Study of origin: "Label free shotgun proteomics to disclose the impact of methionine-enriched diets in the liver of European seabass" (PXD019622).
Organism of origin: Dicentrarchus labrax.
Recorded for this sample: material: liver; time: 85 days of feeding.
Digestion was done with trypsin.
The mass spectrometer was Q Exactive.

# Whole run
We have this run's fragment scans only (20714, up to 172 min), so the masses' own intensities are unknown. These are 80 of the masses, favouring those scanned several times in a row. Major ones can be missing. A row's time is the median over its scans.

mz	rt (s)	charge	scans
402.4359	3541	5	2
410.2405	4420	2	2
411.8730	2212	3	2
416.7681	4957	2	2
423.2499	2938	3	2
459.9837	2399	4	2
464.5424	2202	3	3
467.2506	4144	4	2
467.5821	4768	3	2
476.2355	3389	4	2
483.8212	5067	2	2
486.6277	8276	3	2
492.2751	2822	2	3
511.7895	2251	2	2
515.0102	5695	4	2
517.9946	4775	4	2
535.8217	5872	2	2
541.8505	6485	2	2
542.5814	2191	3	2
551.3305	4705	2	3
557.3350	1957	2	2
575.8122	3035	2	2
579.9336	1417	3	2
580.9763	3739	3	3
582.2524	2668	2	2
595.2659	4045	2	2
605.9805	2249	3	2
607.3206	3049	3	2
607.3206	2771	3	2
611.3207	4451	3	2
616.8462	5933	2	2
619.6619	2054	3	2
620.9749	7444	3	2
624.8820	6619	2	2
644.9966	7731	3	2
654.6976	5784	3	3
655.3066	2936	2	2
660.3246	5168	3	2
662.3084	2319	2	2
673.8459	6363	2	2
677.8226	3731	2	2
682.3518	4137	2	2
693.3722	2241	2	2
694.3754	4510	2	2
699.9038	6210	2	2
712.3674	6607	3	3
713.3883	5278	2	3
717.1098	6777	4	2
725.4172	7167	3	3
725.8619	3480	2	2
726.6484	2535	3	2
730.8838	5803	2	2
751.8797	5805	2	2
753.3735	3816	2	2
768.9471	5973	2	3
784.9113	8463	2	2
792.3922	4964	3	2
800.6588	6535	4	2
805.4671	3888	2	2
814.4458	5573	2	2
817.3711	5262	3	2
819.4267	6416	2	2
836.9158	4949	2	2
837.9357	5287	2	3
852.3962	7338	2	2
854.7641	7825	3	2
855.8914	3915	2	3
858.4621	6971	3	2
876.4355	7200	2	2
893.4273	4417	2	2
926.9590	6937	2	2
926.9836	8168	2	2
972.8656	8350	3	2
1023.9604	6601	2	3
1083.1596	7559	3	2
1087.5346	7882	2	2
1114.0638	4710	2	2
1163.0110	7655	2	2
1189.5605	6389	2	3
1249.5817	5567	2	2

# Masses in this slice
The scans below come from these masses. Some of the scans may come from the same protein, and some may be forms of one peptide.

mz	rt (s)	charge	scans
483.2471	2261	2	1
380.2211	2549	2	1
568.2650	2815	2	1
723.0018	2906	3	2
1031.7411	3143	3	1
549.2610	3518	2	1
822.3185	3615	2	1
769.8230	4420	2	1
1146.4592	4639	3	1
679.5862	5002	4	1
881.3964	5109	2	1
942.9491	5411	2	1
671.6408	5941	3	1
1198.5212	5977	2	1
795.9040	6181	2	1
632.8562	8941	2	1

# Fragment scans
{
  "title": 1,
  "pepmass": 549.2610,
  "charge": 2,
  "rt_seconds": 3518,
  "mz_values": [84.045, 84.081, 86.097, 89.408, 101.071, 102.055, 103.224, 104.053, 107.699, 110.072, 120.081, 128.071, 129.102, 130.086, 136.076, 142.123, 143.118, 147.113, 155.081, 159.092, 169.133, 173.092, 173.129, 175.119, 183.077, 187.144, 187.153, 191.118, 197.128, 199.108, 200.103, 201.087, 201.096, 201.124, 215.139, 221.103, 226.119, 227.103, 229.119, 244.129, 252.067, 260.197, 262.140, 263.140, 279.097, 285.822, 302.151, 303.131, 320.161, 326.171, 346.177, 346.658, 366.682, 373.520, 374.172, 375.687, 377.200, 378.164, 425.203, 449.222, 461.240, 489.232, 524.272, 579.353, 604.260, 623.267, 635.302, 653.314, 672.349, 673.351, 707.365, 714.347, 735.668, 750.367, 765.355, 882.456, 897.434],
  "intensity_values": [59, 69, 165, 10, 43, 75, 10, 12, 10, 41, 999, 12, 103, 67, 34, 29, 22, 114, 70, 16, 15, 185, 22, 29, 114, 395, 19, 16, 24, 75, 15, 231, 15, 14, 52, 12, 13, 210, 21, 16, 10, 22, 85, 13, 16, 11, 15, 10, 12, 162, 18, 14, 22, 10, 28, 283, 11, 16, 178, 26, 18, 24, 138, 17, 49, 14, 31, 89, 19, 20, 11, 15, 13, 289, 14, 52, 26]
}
Hits:
- EAFPEVYDK	near certain, 99%
Source protein: Delta(24)-sterol reductase (dhcr24, A0A8C4E4I6)
Explained peaks:
147.113 y1
262.140 y2
425.203 y3
524.272 y4
653.314 y5
750.367 y6
375.687 y6(2+)
897.434 y7
449.222 y7(2+)
201.087 b2
129.102 y1-18
130.086 y1-17
244.129 y2-18
635.302 y5-18
366.682 y6-18(2+)
183.077 b2-18
102.055 a1
173.092 a2
320.161 a3
199.108 int(PE-28)
201.124 int(EV-28)
227.103 int(PE)
229.119 int(EV)
263.140 int(VY)
279.097 int(YD)
326.171 int(PEV)
374.172 int(FPE)
378.164 int(VYD)
489.232 int(PEVY)
604.260 int(PEVYD)
84.045 E-18 immonium
84.081 K-17 immonium
120.081 F immonium
136.076 Y immonium

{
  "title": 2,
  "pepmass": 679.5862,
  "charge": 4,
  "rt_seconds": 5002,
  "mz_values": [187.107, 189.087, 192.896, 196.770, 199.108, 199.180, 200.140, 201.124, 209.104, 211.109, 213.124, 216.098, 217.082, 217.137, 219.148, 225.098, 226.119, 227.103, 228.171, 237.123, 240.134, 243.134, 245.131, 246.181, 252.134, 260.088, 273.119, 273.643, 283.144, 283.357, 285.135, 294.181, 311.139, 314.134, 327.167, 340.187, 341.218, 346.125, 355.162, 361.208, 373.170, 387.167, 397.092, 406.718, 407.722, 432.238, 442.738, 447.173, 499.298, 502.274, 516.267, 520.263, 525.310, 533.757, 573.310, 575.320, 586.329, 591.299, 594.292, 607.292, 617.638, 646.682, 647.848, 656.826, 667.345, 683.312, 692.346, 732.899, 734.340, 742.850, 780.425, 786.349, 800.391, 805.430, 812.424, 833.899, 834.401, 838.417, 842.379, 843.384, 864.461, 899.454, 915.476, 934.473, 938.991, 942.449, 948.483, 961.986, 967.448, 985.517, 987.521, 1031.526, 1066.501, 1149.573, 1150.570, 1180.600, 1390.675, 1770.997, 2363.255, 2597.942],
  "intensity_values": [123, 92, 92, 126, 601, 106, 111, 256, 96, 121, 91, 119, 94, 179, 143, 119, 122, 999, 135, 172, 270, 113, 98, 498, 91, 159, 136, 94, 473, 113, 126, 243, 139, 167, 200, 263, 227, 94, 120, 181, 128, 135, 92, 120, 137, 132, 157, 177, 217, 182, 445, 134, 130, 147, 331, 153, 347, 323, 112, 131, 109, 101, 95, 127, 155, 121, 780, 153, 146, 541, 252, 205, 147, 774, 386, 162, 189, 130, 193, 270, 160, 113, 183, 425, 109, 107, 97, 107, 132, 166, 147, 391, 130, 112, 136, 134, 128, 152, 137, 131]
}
Hits:
- KDTSNHFHVFVGDLSPEITTEDVK	near certain, 99%
Source protein: Cytotoxic granule associated RNA binding protein TIA1 (A0A8C4E7I9)
Explained peaks:
246.181 y2
361.208 y3
591.299 y5
692.346 y6
805.430 y7
934.473 y8
1031.526 y9
516.267 y9(2+)
683.312 b6
1066.501 b9
533.757 b9(2+)
607.292 b10(2+)
656.826 b11(2+)
742.850 b13(2+)
228.171 y2-18
226.119 b2-18
227.103 b2-17
327.167 b3-18
734.340 b13-17(2+)
833.899 b15-18(2+)
834.401 b15-17(2+)
314.134 int(SPE)
340.187 int(PEI)
346.125 int(TED)
373.170 int(GDLS)
447.173 int(TTED)

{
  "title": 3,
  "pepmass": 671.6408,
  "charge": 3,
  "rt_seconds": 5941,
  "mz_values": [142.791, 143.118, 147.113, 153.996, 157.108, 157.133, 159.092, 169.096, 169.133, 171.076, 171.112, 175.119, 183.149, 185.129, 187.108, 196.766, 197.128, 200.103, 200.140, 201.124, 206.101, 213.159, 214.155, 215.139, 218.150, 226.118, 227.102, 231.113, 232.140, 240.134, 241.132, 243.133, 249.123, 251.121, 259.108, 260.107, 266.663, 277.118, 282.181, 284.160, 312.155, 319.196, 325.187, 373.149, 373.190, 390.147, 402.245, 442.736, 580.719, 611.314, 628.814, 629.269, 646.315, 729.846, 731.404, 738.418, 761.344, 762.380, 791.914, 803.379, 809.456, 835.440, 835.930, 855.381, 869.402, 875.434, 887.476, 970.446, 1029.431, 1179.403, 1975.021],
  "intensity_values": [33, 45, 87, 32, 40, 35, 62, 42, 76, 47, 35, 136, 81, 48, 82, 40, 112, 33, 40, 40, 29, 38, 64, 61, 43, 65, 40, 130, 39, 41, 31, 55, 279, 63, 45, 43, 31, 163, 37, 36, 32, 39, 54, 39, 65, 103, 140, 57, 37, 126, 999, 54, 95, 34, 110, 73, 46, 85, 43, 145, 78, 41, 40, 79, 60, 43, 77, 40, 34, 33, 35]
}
Hits:
- EFMFSDPRELDEDNIR	near certain, 99%
Source protein: Coactosin-like protein (cotl1, A0A8C4HEA3)
Explained peaks:
175.119 y1
402.245 y3
646.315 y5
761.344 y6
628.814 y10(2+)
729.846 y12(2+)
803.379 y13(2+)
277.118 b2
157.108 y1-18
259.108 b2-18
390.147 b3-18
249.123 a2
215.139 int(EL-28)
243.133 int(EL)
611.314 int(PRELD)

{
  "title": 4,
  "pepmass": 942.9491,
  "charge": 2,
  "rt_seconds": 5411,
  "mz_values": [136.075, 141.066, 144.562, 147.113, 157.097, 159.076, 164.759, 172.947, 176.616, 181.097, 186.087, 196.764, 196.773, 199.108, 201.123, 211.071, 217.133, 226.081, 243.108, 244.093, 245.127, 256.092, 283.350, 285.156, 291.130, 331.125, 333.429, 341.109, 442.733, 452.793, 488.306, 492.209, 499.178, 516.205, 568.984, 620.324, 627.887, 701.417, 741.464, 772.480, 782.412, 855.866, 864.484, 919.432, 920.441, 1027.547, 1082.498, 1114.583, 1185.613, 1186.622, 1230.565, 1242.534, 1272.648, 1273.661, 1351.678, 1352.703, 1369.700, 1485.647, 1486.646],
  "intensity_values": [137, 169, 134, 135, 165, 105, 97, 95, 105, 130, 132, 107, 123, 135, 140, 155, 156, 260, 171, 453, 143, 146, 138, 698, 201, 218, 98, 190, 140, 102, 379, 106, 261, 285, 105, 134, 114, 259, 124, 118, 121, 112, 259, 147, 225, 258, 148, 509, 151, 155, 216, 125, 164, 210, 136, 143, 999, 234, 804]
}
Hits:
- ASDQNPSASYYNVDILK	near certain, 99%
Source protein: F-BAR domain only protein 2 (fcho2, A0A8P4GQS4)
Explained peaks:
147.113 y1
488.306 y4
701.417 y6
864.484 y7
1027.547 y8
1114.583 y9
1185.613 y10
1272.648 y11
1369.700 y12
159.076 b2
516.205 b5
1351.678 y12-18
141.066 b2-18
256.092 b3-18
499.178 b5-17
331.125 int(SDQ)
492.209 int(YNVD)
136.075 Y immonium
1186.622 y10+i
1273.661 y11+i

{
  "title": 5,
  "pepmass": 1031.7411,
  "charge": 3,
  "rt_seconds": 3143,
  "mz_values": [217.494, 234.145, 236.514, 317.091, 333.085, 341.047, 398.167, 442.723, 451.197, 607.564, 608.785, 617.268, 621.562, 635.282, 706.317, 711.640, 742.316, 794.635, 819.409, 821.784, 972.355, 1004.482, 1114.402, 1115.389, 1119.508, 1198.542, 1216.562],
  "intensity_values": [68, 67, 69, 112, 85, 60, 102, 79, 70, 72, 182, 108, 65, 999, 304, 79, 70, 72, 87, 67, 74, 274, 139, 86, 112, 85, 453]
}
Hits:
- SSC[Carbamidomethyl]GDGFC[Carbamidomethyl]SRPNMC[Carbamidomethyl]TC[Carbamidomethyl]PN[Deamidated]GQIAPSC[Carbamidomethyl]GSK	very likely, 90%
Source protein: Fibrillin-1 (fbn1, A0A8P4KN02)
Explained peaks:
234.145 y2
451.197 y4
635.282 y6
706.317 y7
819.409 y8
1004.482 y10
1119.508 y11
1216.562 y12
608.785 y12(2+)
1114.402 b10
617.268 y6-18
1198.542 y12-18
317.091 b3-18
333.085 int(C[Carbamidomethyl]GD)
398.167 int(PN[Deamidated]GQ)

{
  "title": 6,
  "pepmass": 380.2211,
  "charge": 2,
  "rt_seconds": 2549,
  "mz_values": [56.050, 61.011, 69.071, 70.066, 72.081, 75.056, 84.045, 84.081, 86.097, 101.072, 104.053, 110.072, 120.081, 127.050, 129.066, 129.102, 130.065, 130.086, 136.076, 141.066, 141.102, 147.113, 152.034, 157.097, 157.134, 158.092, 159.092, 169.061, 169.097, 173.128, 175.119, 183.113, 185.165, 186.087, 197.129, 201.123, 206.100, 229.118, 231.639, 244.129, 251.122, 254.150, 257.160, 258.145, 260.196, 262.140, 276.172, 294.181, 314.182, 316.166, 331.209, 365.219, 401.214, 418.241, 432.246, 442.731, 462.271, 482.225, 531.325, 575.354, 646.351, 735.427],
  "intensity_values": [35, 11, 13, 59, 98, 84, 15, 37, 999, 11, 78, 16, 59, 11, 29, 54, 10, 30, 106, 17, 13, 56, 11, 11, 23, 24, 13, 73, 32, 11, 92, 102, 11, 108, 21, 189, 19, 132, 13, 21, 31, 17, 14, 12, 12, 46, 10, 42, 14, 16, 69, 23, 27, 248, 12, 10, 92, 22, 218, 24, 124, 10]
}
Hits:
- LDISGVR	near certain, 99%
Source protein: Fibrillin-1 (fbn1, A0A8P4KN02)
Explained peaks:
175.119 y1
331.209 y3
418.241 y4
531.325 y5
646.351 y6
229.118 b2
158.092 y1-17
257.160 y2-17
314.182 y3-17
401.214 y4-17
201.123 a2
129.102 int(GV-28)
157.097 int(GV)
244.129 int(SGV)
258.145 int(ISG)
72.081 V immonium
86.097 L/I immonium

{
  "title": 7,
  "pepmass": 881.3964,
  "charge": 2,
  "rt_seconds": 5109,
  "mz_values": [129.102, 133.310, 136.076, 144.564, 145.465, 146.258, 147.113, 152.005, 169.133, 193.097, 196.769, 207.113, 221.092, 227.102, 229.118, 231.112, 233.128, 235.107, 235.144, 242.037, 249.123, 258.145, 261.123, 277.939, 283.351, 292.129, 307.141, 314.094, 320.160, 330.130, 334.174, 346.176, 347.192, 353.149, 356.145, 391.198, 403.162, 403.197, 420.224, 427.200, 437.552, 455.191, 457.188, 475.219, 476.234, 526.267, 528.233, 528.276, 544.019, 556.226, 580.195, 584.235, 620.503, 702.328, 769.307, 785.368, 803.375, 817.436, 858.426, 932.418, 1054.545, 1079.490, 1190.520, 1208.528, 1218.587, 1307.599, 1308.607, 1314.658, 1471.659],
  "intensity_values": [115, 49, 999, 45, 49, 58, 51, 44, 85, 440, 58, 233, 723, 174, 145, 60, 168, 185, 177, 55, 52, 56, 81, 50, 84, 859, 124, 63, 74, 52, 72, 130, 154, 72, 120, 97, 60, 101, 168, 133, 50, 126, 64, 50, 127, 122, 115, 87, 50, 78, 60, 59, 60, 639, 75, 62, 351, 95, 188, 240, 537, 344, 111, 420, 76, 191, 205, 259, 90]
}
Hits:
- GYAYVEFETPEEAEK	near certain, 99%
Source protein: RRM domain-containing protein (LOC127373544, A0A8P4K8U6)
Explained peaks:
147.113 y1
347.192 y3
476.234 y4
702.328 y6
803.375 y7
932.418 y8
1079.490 y9
1208.528 y10
1307.599 y11
221.092 b2
292.129 b3
455.191 b4
129.102 y1-18
258.145 y2-18
785.368 y7-18
1190.520 y10-18
193.097 a2
427.200 a4
207.113 int(YA-28)
227.102 int(PE)
229.118 int(VE)
235.107 int(YA)
330.130 int(EEA)
334.174 int(AYV)
356.145 int(PEE)
457.188 int(ETPE)
475.219 int(FETP)
556.226 int(PEEAE)
136.076 Y immonium
1308.607 y11+i

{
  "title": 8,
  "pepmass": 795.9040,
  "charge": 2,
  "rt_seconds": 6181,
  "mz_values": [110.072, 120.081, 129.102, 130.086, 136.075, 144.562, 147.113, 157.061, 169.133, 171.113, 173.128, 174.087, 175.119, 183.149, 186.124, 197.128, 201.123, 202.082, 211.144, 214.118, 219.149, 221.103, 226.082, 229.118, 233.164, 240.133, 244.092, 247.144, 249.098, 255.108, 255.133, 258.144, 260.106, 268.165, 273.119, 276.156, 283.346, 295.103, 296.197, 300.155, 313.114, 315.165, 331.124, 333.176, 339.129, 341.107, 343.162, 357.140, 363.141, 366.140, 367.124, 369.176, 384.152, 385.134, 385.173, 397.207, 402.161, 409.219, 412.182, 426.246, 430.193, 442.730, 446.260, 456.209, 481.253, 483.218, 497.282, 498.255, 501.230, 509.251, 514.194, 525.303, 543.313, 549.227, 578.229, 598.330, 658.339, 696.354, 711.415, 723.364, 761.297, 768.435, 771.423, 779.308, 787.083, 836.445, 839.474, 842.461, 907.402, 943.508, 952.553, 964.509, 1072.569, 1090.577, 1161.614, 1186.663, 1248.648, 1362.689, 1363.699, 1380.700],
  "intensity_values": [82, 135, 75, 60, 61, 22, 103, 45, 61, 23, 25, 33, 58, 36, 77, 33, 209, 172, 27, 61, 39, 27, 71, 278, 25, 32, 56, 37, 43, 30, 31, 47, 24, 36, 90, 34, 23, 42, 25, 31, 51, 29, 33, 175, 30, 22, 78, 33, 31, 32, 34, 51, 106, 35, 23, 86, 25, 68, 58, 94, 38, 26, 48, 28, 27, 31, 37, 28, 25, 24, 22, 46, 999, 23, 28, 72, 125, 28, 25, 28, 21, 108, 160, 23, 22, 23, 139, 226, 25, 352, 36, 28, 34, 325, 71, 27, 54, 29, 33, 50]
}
Hits:
- VENSAFTALDPLGEK	near certain, 99%
Source protein: DAB adaptor protein 2 (dab2, A0A8C4F0X1)
Explained peaks:
147.113 y1
276.156 y2
333.176 y3
446.260 y4
543.313 y5
658.339 y6
771.423 y7
842.461 y8
943.508 y9
1090.577 y10
1161.614 y11
1248.648 y12
1362.689 y13
229.118 b2
343.162 b3
430.193 b4
501.230 b5
129.102 y1-18
130.086 y1-17
258.144 y2-18
525.303 y5-18
1072.569 y10-18
412.182 b4-18
483.218 b5-18
201.123 a2
315.165 a3
171.113 int(LG)
174.087 int(NS-28)
183.149 int(PL-28)
202.082 int(NS)
211.144 int(PL)
226.082 int(EN-18)
244.092 int(EN)
255.108 int(NSA-18)
268.165 int(PLG)
273.119 int(NSA)
300.155 int(ALD)
313.114 int(ENS-18)
331.124 int(ENS)
397.207 int(ALDP)
402.161 int(ENSA)
120.081 F immonium
1363.699 y13+i

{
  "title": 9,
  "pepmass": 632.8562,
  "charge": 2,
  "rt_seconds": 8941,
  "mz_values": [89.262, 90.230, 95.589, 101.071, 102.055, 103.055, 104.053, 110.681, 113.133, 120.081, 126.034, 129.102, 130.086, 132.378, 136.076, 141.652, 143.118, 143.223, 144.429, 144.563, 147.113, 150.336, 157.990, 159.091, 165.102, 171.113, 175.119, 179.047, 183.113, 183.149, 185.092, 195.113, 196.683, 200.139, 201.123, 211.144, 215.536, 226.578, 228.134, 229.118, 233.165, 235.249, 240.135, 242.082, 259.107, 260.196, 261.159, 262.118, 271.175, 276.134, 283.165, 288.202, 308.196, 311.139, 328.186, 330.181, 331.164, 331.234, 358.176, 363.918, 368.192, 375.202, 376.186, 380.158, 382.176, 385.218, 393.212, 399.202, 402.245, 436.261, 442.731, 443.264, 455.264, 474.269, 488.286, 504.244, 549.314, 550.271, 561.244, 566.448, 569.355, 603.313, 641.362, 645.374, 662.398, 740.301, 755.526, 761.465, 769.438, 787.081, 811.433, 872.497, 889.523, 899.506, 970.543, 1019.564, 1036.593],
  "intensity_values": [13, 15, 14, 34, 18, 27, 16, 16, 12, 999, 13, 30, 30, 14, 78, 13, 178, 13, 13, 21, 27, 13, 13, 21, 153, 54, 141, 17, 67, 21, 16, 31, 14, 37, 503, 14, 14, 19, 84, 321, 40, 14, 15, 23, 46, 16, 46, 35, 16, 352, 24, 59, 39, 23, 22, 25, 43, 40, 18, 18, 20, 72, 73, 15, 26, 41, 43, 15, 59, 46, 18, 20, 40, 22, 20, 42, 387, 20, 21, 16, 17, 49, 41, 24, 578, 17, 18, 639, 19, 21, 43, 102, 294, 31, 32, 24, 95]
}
Hits:
- DLFQVIFNIR	near certain, 99%
Source protein: DAB adaptor protein 2 (dab2, A0A8C4F0X1)
Explained peaks:
175.119 y1
288.202 y2
402.245 y3
549.314 y4
662.398 y5
761.465 y6
889.523 y7
1036.593 y8
229.118 b2
376.186 b3
504.244 b4
603.313 b5
271.175 y2-17
385.218 y3-17
645.374 y5-17
872.497 y7-17
1019.564 y8-17
358.176 b3-18
201.123 a2
233.165 int(LF-28)
261.159 int(LF)
262.118 int(FN)
276.134 int(FQ)
375.202 int(FQV)
474.269 int(VIFN)
488.286 int(LFQV)
101.071 Q immonium
120.081 F immonium
Probably mixed in: AVGEPPLFLAASVFYAIK/3 at m/z 631.69, with y1 147.113, b2 171.113, b3 228.134, y2 260.196, y3 331.234, y5 641.362, b8 811.433

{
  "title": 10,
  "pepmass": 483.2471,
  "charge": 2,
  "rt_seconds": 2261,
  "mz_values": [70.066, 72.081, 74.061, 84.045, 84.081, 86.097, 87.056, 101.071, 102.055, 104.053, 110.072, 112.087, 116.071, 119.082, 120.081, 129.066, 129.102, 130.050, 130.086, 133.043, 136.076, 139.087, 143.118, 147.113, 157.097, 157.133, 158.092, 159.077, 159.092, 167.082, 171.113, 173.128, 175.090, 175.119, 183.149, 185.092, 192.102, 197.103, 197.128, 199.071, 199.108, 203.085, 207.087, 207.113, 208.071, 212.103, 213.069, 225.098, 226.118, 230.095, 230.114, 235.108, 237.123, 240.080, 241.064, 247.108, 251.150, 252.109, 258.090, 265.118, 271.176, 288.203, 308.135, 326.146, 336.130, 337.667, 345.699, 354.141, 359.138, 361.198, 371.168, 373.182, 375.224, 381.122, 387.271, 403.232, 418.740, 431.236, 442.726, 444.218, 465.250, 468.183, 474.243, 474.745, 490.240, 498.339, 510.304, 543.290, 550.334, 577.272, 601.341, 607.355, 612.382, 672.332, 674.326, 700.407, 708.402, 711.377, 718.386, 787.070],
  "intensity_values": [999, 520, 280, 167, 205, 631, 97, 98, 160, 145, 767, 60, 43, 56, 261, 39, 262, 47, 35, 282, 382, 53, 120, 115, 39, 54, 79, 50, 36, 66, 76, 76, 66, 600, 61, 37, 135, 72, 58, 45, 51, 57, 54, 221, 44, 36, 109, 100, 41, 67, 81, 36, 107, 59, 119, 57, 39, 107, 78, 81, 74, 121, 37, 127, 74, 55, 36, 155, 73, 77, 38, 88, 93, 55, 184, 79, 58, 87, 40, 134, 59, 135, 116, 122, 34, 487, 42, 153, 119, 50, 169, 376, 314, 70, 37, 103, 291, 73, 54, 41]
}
Hits:
- C[Carbamidomethyl]PTGYVLR	near certain, 99%
Source protein: Fibrillin-1 (fbn1, A0A8P4KN02)
Explained peaks:
175.119 y1
288.203 y2
387.271 y3
550.334 y4
607.355 y5
708.402 y6
403.232 y7(2+)
258.090 b2
359.138 b3
158.092 y1-17
271.176 y2-17
345.699 y6-18(2+)
240.080 b2-18
133.043 a1
230.095 a2
474.243 p-18(2+)
70.066 P immonium
72.081 V immonium
74.061 T immonium
86.097 L/I immonium
112.087 R-17 immonium
136.076 Y immonium
474.745 p-18(2+)+i

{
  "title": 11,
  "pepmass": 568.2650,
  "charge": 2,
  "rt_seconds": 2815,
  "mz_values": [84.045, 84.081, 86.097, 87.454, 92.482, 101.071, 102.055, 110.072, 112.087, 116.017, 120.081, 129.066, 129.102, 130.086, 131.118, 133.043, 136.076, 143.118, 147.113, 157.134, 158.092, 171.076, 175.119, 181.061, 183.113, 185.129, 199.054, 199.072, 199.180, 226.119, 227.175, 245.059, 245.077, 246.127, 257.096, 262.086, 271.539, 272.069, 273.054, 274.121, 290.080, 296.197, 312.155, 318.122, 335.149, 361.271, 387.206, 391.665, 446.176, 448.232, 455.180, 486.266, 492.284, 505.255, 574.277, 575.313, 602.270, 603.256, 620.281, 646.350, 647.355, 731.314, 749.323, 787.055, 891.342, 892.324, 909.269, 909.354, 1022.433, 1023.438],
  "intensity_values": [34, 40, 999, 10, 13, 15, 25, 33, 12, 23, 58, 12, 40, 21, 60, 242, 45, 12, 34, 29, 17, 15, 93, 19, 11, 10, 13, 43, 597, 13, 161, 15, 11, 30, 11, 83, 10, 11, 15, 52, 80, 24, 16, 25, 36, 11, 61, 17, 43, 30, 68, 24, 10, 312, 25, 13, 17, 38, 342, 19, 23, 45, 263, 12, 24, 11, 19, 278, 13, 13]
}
Hits:
- LLC[Carbamidomethyl]EN[Deamidated]GLC[Carbamidomethyl]R	near certain, 99%
Source protein: Fibrillin-1 (fbn1, A0A8P4KN02)
Explained peaks:
175.119 y1
335.149 y2
448.232 y3
505.255 y4
620.281 y5
749.323 y6
909.354 y7
455.180 y7(2+)
1022.433 y8
227.175 b2
387.206 b3
158.092 y1-17
318.122 y2-17
603.256 y5-17
731.314 y6-18
891.342 y7-18
892.324 y7-17
446.176 y7-18(2+)
199.180 a2
245.077 int(EN[Deamidated])
246.127 int(LC[Carbamidomethyl]-28)
262.086 int(C[Carbamidomethyl]E-28)
272.069 int(C[Carbamidomethyl]E-18)
274.121 int(LC[Carbamidomethyl])
290.080 int(C[Carbamidomethyl]E)
84.045 E-18 immonium
86.097 L/I immonium
102.055 E immonium
112.087 R-17 immonium
133.043 C(cam) immonium
1023.438 y8+i

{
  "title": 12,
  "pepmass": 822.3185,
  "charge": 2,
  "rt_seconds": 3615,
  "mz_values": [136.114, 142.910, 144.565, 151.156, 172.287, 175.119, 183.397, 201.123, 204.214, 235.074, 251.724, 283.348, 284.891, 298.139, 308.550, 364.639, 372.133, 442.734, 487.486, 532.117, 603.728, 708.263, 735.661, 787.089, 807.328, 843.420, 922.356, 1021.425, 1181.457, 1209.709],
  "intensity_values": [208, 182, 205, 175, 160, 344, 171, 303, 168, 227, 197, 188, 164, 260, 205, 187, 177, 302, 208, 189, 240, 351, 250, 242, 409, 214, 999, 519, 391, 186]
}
Hits:
- DLSM[Oxidation]C[Carbamidomethyl]VDVDEC[Carbamidomethyl]ER	near certain, 99%
Source protein: Fibrillin-1 (fbn1, A0A8P4KN02)
Explained peaks:
175.119 y1
708.263 y5
807.328 y6
922.356 y7
1021.425 y8
1181.457 y9
298.139 b3-18
201.123 a2
235.074 int(SM[Oxidation])

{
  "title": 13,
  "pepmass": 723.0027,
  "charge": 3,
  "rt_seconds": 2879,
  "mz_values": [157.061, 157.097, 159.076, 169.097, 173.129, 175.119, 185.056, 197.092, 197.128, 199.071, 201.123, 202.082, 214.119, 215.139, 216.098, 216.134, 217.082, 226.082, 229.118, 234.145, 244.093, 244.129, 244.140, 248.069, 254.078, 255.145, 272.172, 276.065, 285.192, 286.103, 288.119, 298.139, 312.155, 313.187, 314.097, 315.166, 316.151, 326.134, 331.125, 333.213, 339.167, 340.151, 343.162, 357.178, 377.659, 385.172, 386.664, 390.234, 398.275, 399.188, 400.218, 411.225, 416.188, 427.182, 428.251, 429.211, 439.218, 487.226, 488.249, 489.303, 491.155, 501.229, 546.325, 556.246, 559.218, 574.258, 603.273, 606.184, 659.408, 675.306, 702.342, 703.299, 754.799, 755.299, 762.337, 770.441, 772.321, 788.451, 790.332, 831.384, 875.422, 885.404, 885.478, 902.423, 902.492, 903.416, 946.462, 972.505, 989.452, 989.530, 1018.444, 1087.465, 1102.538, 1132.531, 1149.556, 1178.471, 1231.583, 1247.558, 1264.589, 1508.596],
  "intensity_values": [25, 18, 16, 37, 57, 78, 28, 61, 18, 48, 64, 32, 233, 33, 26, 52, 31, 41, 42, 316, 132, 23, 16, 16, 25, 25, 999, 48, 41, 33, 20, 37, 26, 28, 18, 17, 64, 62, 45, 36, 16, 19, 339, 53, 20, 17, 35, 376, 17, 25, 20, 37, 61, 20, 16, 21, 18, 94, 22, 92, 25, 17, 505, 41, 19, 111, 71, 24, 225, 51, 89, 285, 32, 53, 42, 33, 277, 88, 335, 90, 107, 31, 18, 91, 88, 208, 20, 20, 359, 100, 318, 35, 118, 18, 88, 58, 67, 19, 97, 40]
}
Hits:
- SRGDASESLDC[Carbamidomethyl]SNEIGVGVSK	near certain, 99%
Source protein: Fibrillin-1 (fbn1, A0A8P4KN02)
Explained peaks:
234.145 y2
333.213 y3
390.234 y4
489.303 y5
546.325 y6
659.408 y7
788.451 y8
902.492 y9
989.530 y10
1149.556 y11
1264.589 y12
244.140 b2
416.188 b4
487.226 b5
574.258 b6
703.299 b7
790.332 b8
903.416 b9
1018.444 b10
1178.471 b11
1508.596 b14
754.799 b14(2+)
216.134 y2-18
770.441 y8-18
972.505 y10-17
1132.531 y11-17
1247.558 y12-17
556.246 b6-18
772.321 b8-18
386.664 b8-18(2+)
885.404 b9-18
675.306 a7
762.337 a8
875.422 a9
157.097 int(GV)
159.076 int(AS)
173.129 int(SL-28)
199.071 int(SE-18)
201.123 int(SL)
202.082 int(SN)
216.098 int(NE-28)
217.082 int(SE)
226.082 int(NE-18)
229.118 int(LD)
244.093 int(NE)
244.129 int(GVS)
248.069 int(C[Carbamidomethyl]S)
276.065 int(DC[Carbamidomethyl])
288.119 int(ASE)
298.139 int(SLD-18)
313.187 int(GVGV)
316.151 int(SLD)
331.125 int(SNE)
339.167 int(NEI-18)
357.178 int(NEI)
491.155 int(C[Carbamidomethyl]SNE)
755.299 b14(2+)+i
Probably mixed in: VNEISAEVDTDPR/2 at m/z 722.85, with y1 175.119, b2 214.119, y2 272.172, b3 343.162, y4 488.249, y5 603.273, y6 702.342, y7 831.384, y8 902.423, y9 989.452, y10 1102.538, y11 1231.583

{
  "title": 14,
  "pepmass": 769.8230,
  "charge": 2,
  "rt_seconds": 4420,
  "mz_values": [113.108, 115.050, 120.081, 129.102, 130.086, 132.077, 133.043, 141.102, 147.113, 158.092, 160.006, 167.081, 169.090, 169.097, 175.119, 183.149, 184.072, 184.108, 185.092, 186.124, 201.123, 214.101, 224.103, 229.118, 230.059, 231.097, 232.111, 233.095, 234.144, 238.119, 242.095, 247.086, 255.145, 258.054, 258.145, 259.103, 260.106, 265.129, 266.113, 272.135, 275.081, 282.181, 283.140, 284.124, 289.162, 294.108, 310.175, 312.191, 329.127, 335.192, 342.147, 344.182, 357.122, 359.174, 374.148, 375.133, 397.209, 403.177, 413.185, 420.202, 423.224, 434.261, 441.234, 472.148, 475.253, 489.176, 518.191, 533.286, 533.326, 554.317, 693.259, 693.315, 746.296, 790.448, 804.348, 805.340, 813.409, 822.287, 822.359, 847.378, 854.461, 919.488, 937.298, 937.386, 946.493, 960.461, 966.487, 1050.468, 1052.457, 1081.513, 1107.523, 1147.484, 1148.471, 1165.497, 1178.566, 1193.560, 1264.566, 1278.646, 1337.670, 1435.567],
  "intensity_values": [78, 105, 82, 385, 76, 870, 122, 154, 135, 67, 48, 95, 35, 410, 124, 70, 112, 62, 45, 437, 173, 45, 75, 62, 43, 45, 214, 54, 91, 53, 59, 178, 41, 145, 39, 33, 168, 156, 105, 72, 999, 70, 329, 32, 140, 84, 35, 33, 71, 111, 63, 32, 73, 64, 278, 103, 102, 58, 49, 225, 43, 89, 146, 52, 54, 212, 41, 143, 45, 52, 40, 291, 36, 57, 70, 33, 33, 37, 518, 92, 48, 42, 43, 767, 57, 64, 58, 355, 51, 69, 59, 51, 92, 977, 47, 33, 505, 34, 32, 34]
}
Hits:
- NC[Carbamidomethyl]VDIDEC[Carbamidomethyl]LMNR	near certain, 99%
Source protein: Fibrillin-1 (fbn1, A0A8P4KN02)
Explained peaks:
175.119 y1
289.162 y2
420.202 y3
533.286 y4
693.315 y5
822.359 y6
937.386 y7
1050.468 y8
1165.497 y9
1264.566 y10
275.081 b2
374.148 b3
489.176 b4
158.092 y1-17
272.135 y2-17
403.177 y3-17
804.348 y6-18
1147.484 y9-18
1148.471 y9-17
258.054 b2-17
357.122 b3-17
472.148 b4-17
247.086 a2
201.123 int(DI-28)
229.118 int(DI)
232.111 int(C[Carbamidomethyl]V-28)
260.106 int(C[Carbamidomethyl]V)
359.174 int(LMN)
375.133 int(C[Carbamidomethyl]VD)
518.191 int(IDEC[Carbamidomethyl])
133.043 C(cam) immonium

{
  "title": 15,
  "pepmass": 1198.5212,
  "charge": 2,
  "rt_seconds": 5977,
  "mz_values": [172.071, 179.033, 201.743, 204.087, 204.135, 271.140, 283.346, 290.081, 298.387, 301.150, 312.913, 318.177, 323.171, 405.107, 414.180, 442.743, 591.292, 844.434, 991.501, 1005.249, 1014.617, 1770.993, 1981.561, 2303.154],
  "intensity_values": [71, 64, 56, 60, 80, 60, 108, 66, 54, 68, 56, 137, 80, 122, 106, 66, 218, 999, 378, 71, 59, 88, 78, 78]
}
Hits:
- GNVC[Carbamidomethyl]EDVDEC[Carbamidomethyl]QVFPGVC[Carbamidomethyl]INGK	very likely, 90%
Source protein: Fibrillin-1 (fbn1, A0A8P4KN02)
Explained peaks:
204.135 y2
318.177 y3
591.292 y5
844.434 y8
991.501 y9
172.071 b2
271.140 b3
301.150 y3-17
290.081 int(C[Carbamidomethyl]E)
405.107 int(C[Carbamidomethyl]ED)
414.180 int(PGVC[Carbamidomethyl])

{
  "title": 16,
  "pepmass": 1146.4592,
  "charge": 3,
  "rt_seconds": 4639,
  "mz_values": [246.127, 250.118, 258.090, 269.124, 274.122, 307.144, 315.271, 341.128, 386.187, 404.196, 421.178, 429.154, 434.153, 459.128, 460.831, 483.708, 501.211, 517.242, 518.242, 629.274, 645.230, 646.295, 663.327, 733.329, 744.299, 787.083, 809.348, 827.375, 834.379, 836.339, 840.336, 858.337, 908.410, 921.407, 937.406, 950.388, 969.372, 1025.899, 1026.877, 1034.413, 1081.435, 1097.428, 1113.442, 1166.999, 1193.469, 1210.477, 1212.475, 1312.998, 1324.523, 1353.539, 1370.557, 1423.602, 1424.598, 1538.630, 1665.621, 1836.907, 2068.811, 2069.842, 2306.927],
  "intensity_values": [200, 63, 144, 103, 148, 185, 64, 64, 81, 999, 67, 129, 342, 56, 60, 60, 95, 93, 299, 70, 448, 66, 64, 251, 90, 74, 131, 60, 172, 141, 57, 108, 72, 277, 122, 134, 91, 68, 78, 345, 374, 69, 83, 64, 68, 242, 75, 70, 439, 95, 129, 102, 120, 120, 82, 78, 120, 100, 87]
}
Hits:
- C[Carbamidomethyl]LC[Carbamidomethyl]PTGFNYEQPGGGC[Carbamidomethyl]TDVNEC[Carbamidomethyl]STSQNPC[Carbamidomethyl]K	near certain, 99%
Source protein: Fibrillin-1 (fbn1, A0A8P4KN02)
Explained peaks:
307.144 y2
404.196 y3
518.242 y4
646.295 y5
733.329 y6
834.379 y7
921.407 y8
1081.435 y9
1210.477 y10
1324.523 y11
1423.602 y12
1538.630 y13
1034.413 y19(2+)
274.122 b2
434.153 b3
836.339 b7
950.388 b8
1113.442 b9
1370.557 b11
386.187 y3-18
501.211 y4-17
629.274 y5-17
1193.469 y10-17
1025.899 y19-17(2+)
2306.927 y21-18
1353.539 b11-17
246.127 a2
258.090 int(C[Carbamidomethyl]P)
269.124 int(PGGG)
429.154 int(PGGGC[Carbamidomethyl])
517.242 int(PTGFN)
1424.598 y12+i

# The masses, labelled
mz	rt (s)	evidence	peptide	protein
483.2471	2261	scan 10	C[Carbamidomethyl]PTGYVLR	fbn1
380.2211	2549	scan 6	LDISGVR	fbn1
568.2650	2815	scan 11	LLC[Carbamidomethyl]EN[Deamidated]GLC[Carbamidomethyl]R	fbn1
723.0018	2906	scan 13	SRGDASESLDC[Carbamidomethyl]SNEIGVGVSK	fbn1
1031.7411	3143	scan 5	SSC[Carbamidomethyl]GDGFC[Carbamidomethyl]SRPNMC[Carbamidomethyl]TC[Carbamidomethyl]PN[Deamidated]GQIAPSC[Carbamidomethyl]GSK	fbn1
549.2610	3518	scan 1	EAFPEVYDK	dhcr24
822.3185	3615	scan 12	DLSM[Oxidation]C[Carbamidomethyl]VDVDEC[Carbamidomethyl]ER	fbn1
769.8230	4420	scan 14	NC[Carbamidomethyl]VDIDEC[Carbamidomethyl]LMNR	fbn1
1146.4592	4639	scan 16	C[Carbamidomethyl]LC[Carbamidomethyl]PTGFNYEQPGGGC[Carbamidomethyl]TDVNEC[Carbamidomethyl]STSQNPC[Carbamidomethyl]K	fbn1
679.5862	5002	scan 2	KDTSNHFHVFVGDLSPEITTEDVK	Cytotoxic granule associated RNA binding protein TIA1 (A0A8C4E7I9)
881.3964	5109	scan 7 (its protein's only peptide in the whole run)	GYAYVEFETPEEAEK	RRM domain-containing protein (A0A8P4K8U6) (rests on one peptide)
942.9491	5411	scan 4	ASDQNPSASYYNVDILK	fcho2
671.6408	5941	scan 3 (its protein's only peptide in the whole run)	EFMFSDPRELDEDNIR	cotl1 (rests on one peptide)
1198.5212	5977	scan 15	GNVC[Carbamidomethyl]EDVDEC[Carbamidomethyl]QVFPGVC[Carbamidomethyl]INGK	fbn1
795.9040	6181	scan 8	VENSAFTALDPLGEK	dab2
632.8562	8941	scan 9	DLFQVIFNIR	dab2

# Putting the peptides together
- Scans 5, 6, 10, 11, 12, 13, 14, 15 and 16: 9 peptides of Fibrillin-1 (fbn1, A0A8P4KN02). These scans cover residues 96-123, 800-820, 943-963, 1578-1598, 1924-1936, 2196-2202, 2271-2278 and 2670-2699 of its 2914 residues.
- Scans 8 and 9: 2 peptides of DAB adaptor protein 2 (dab2, A0A8C4F0X1). These scans cover residues 180-189 and 627-641 of its 793 residues.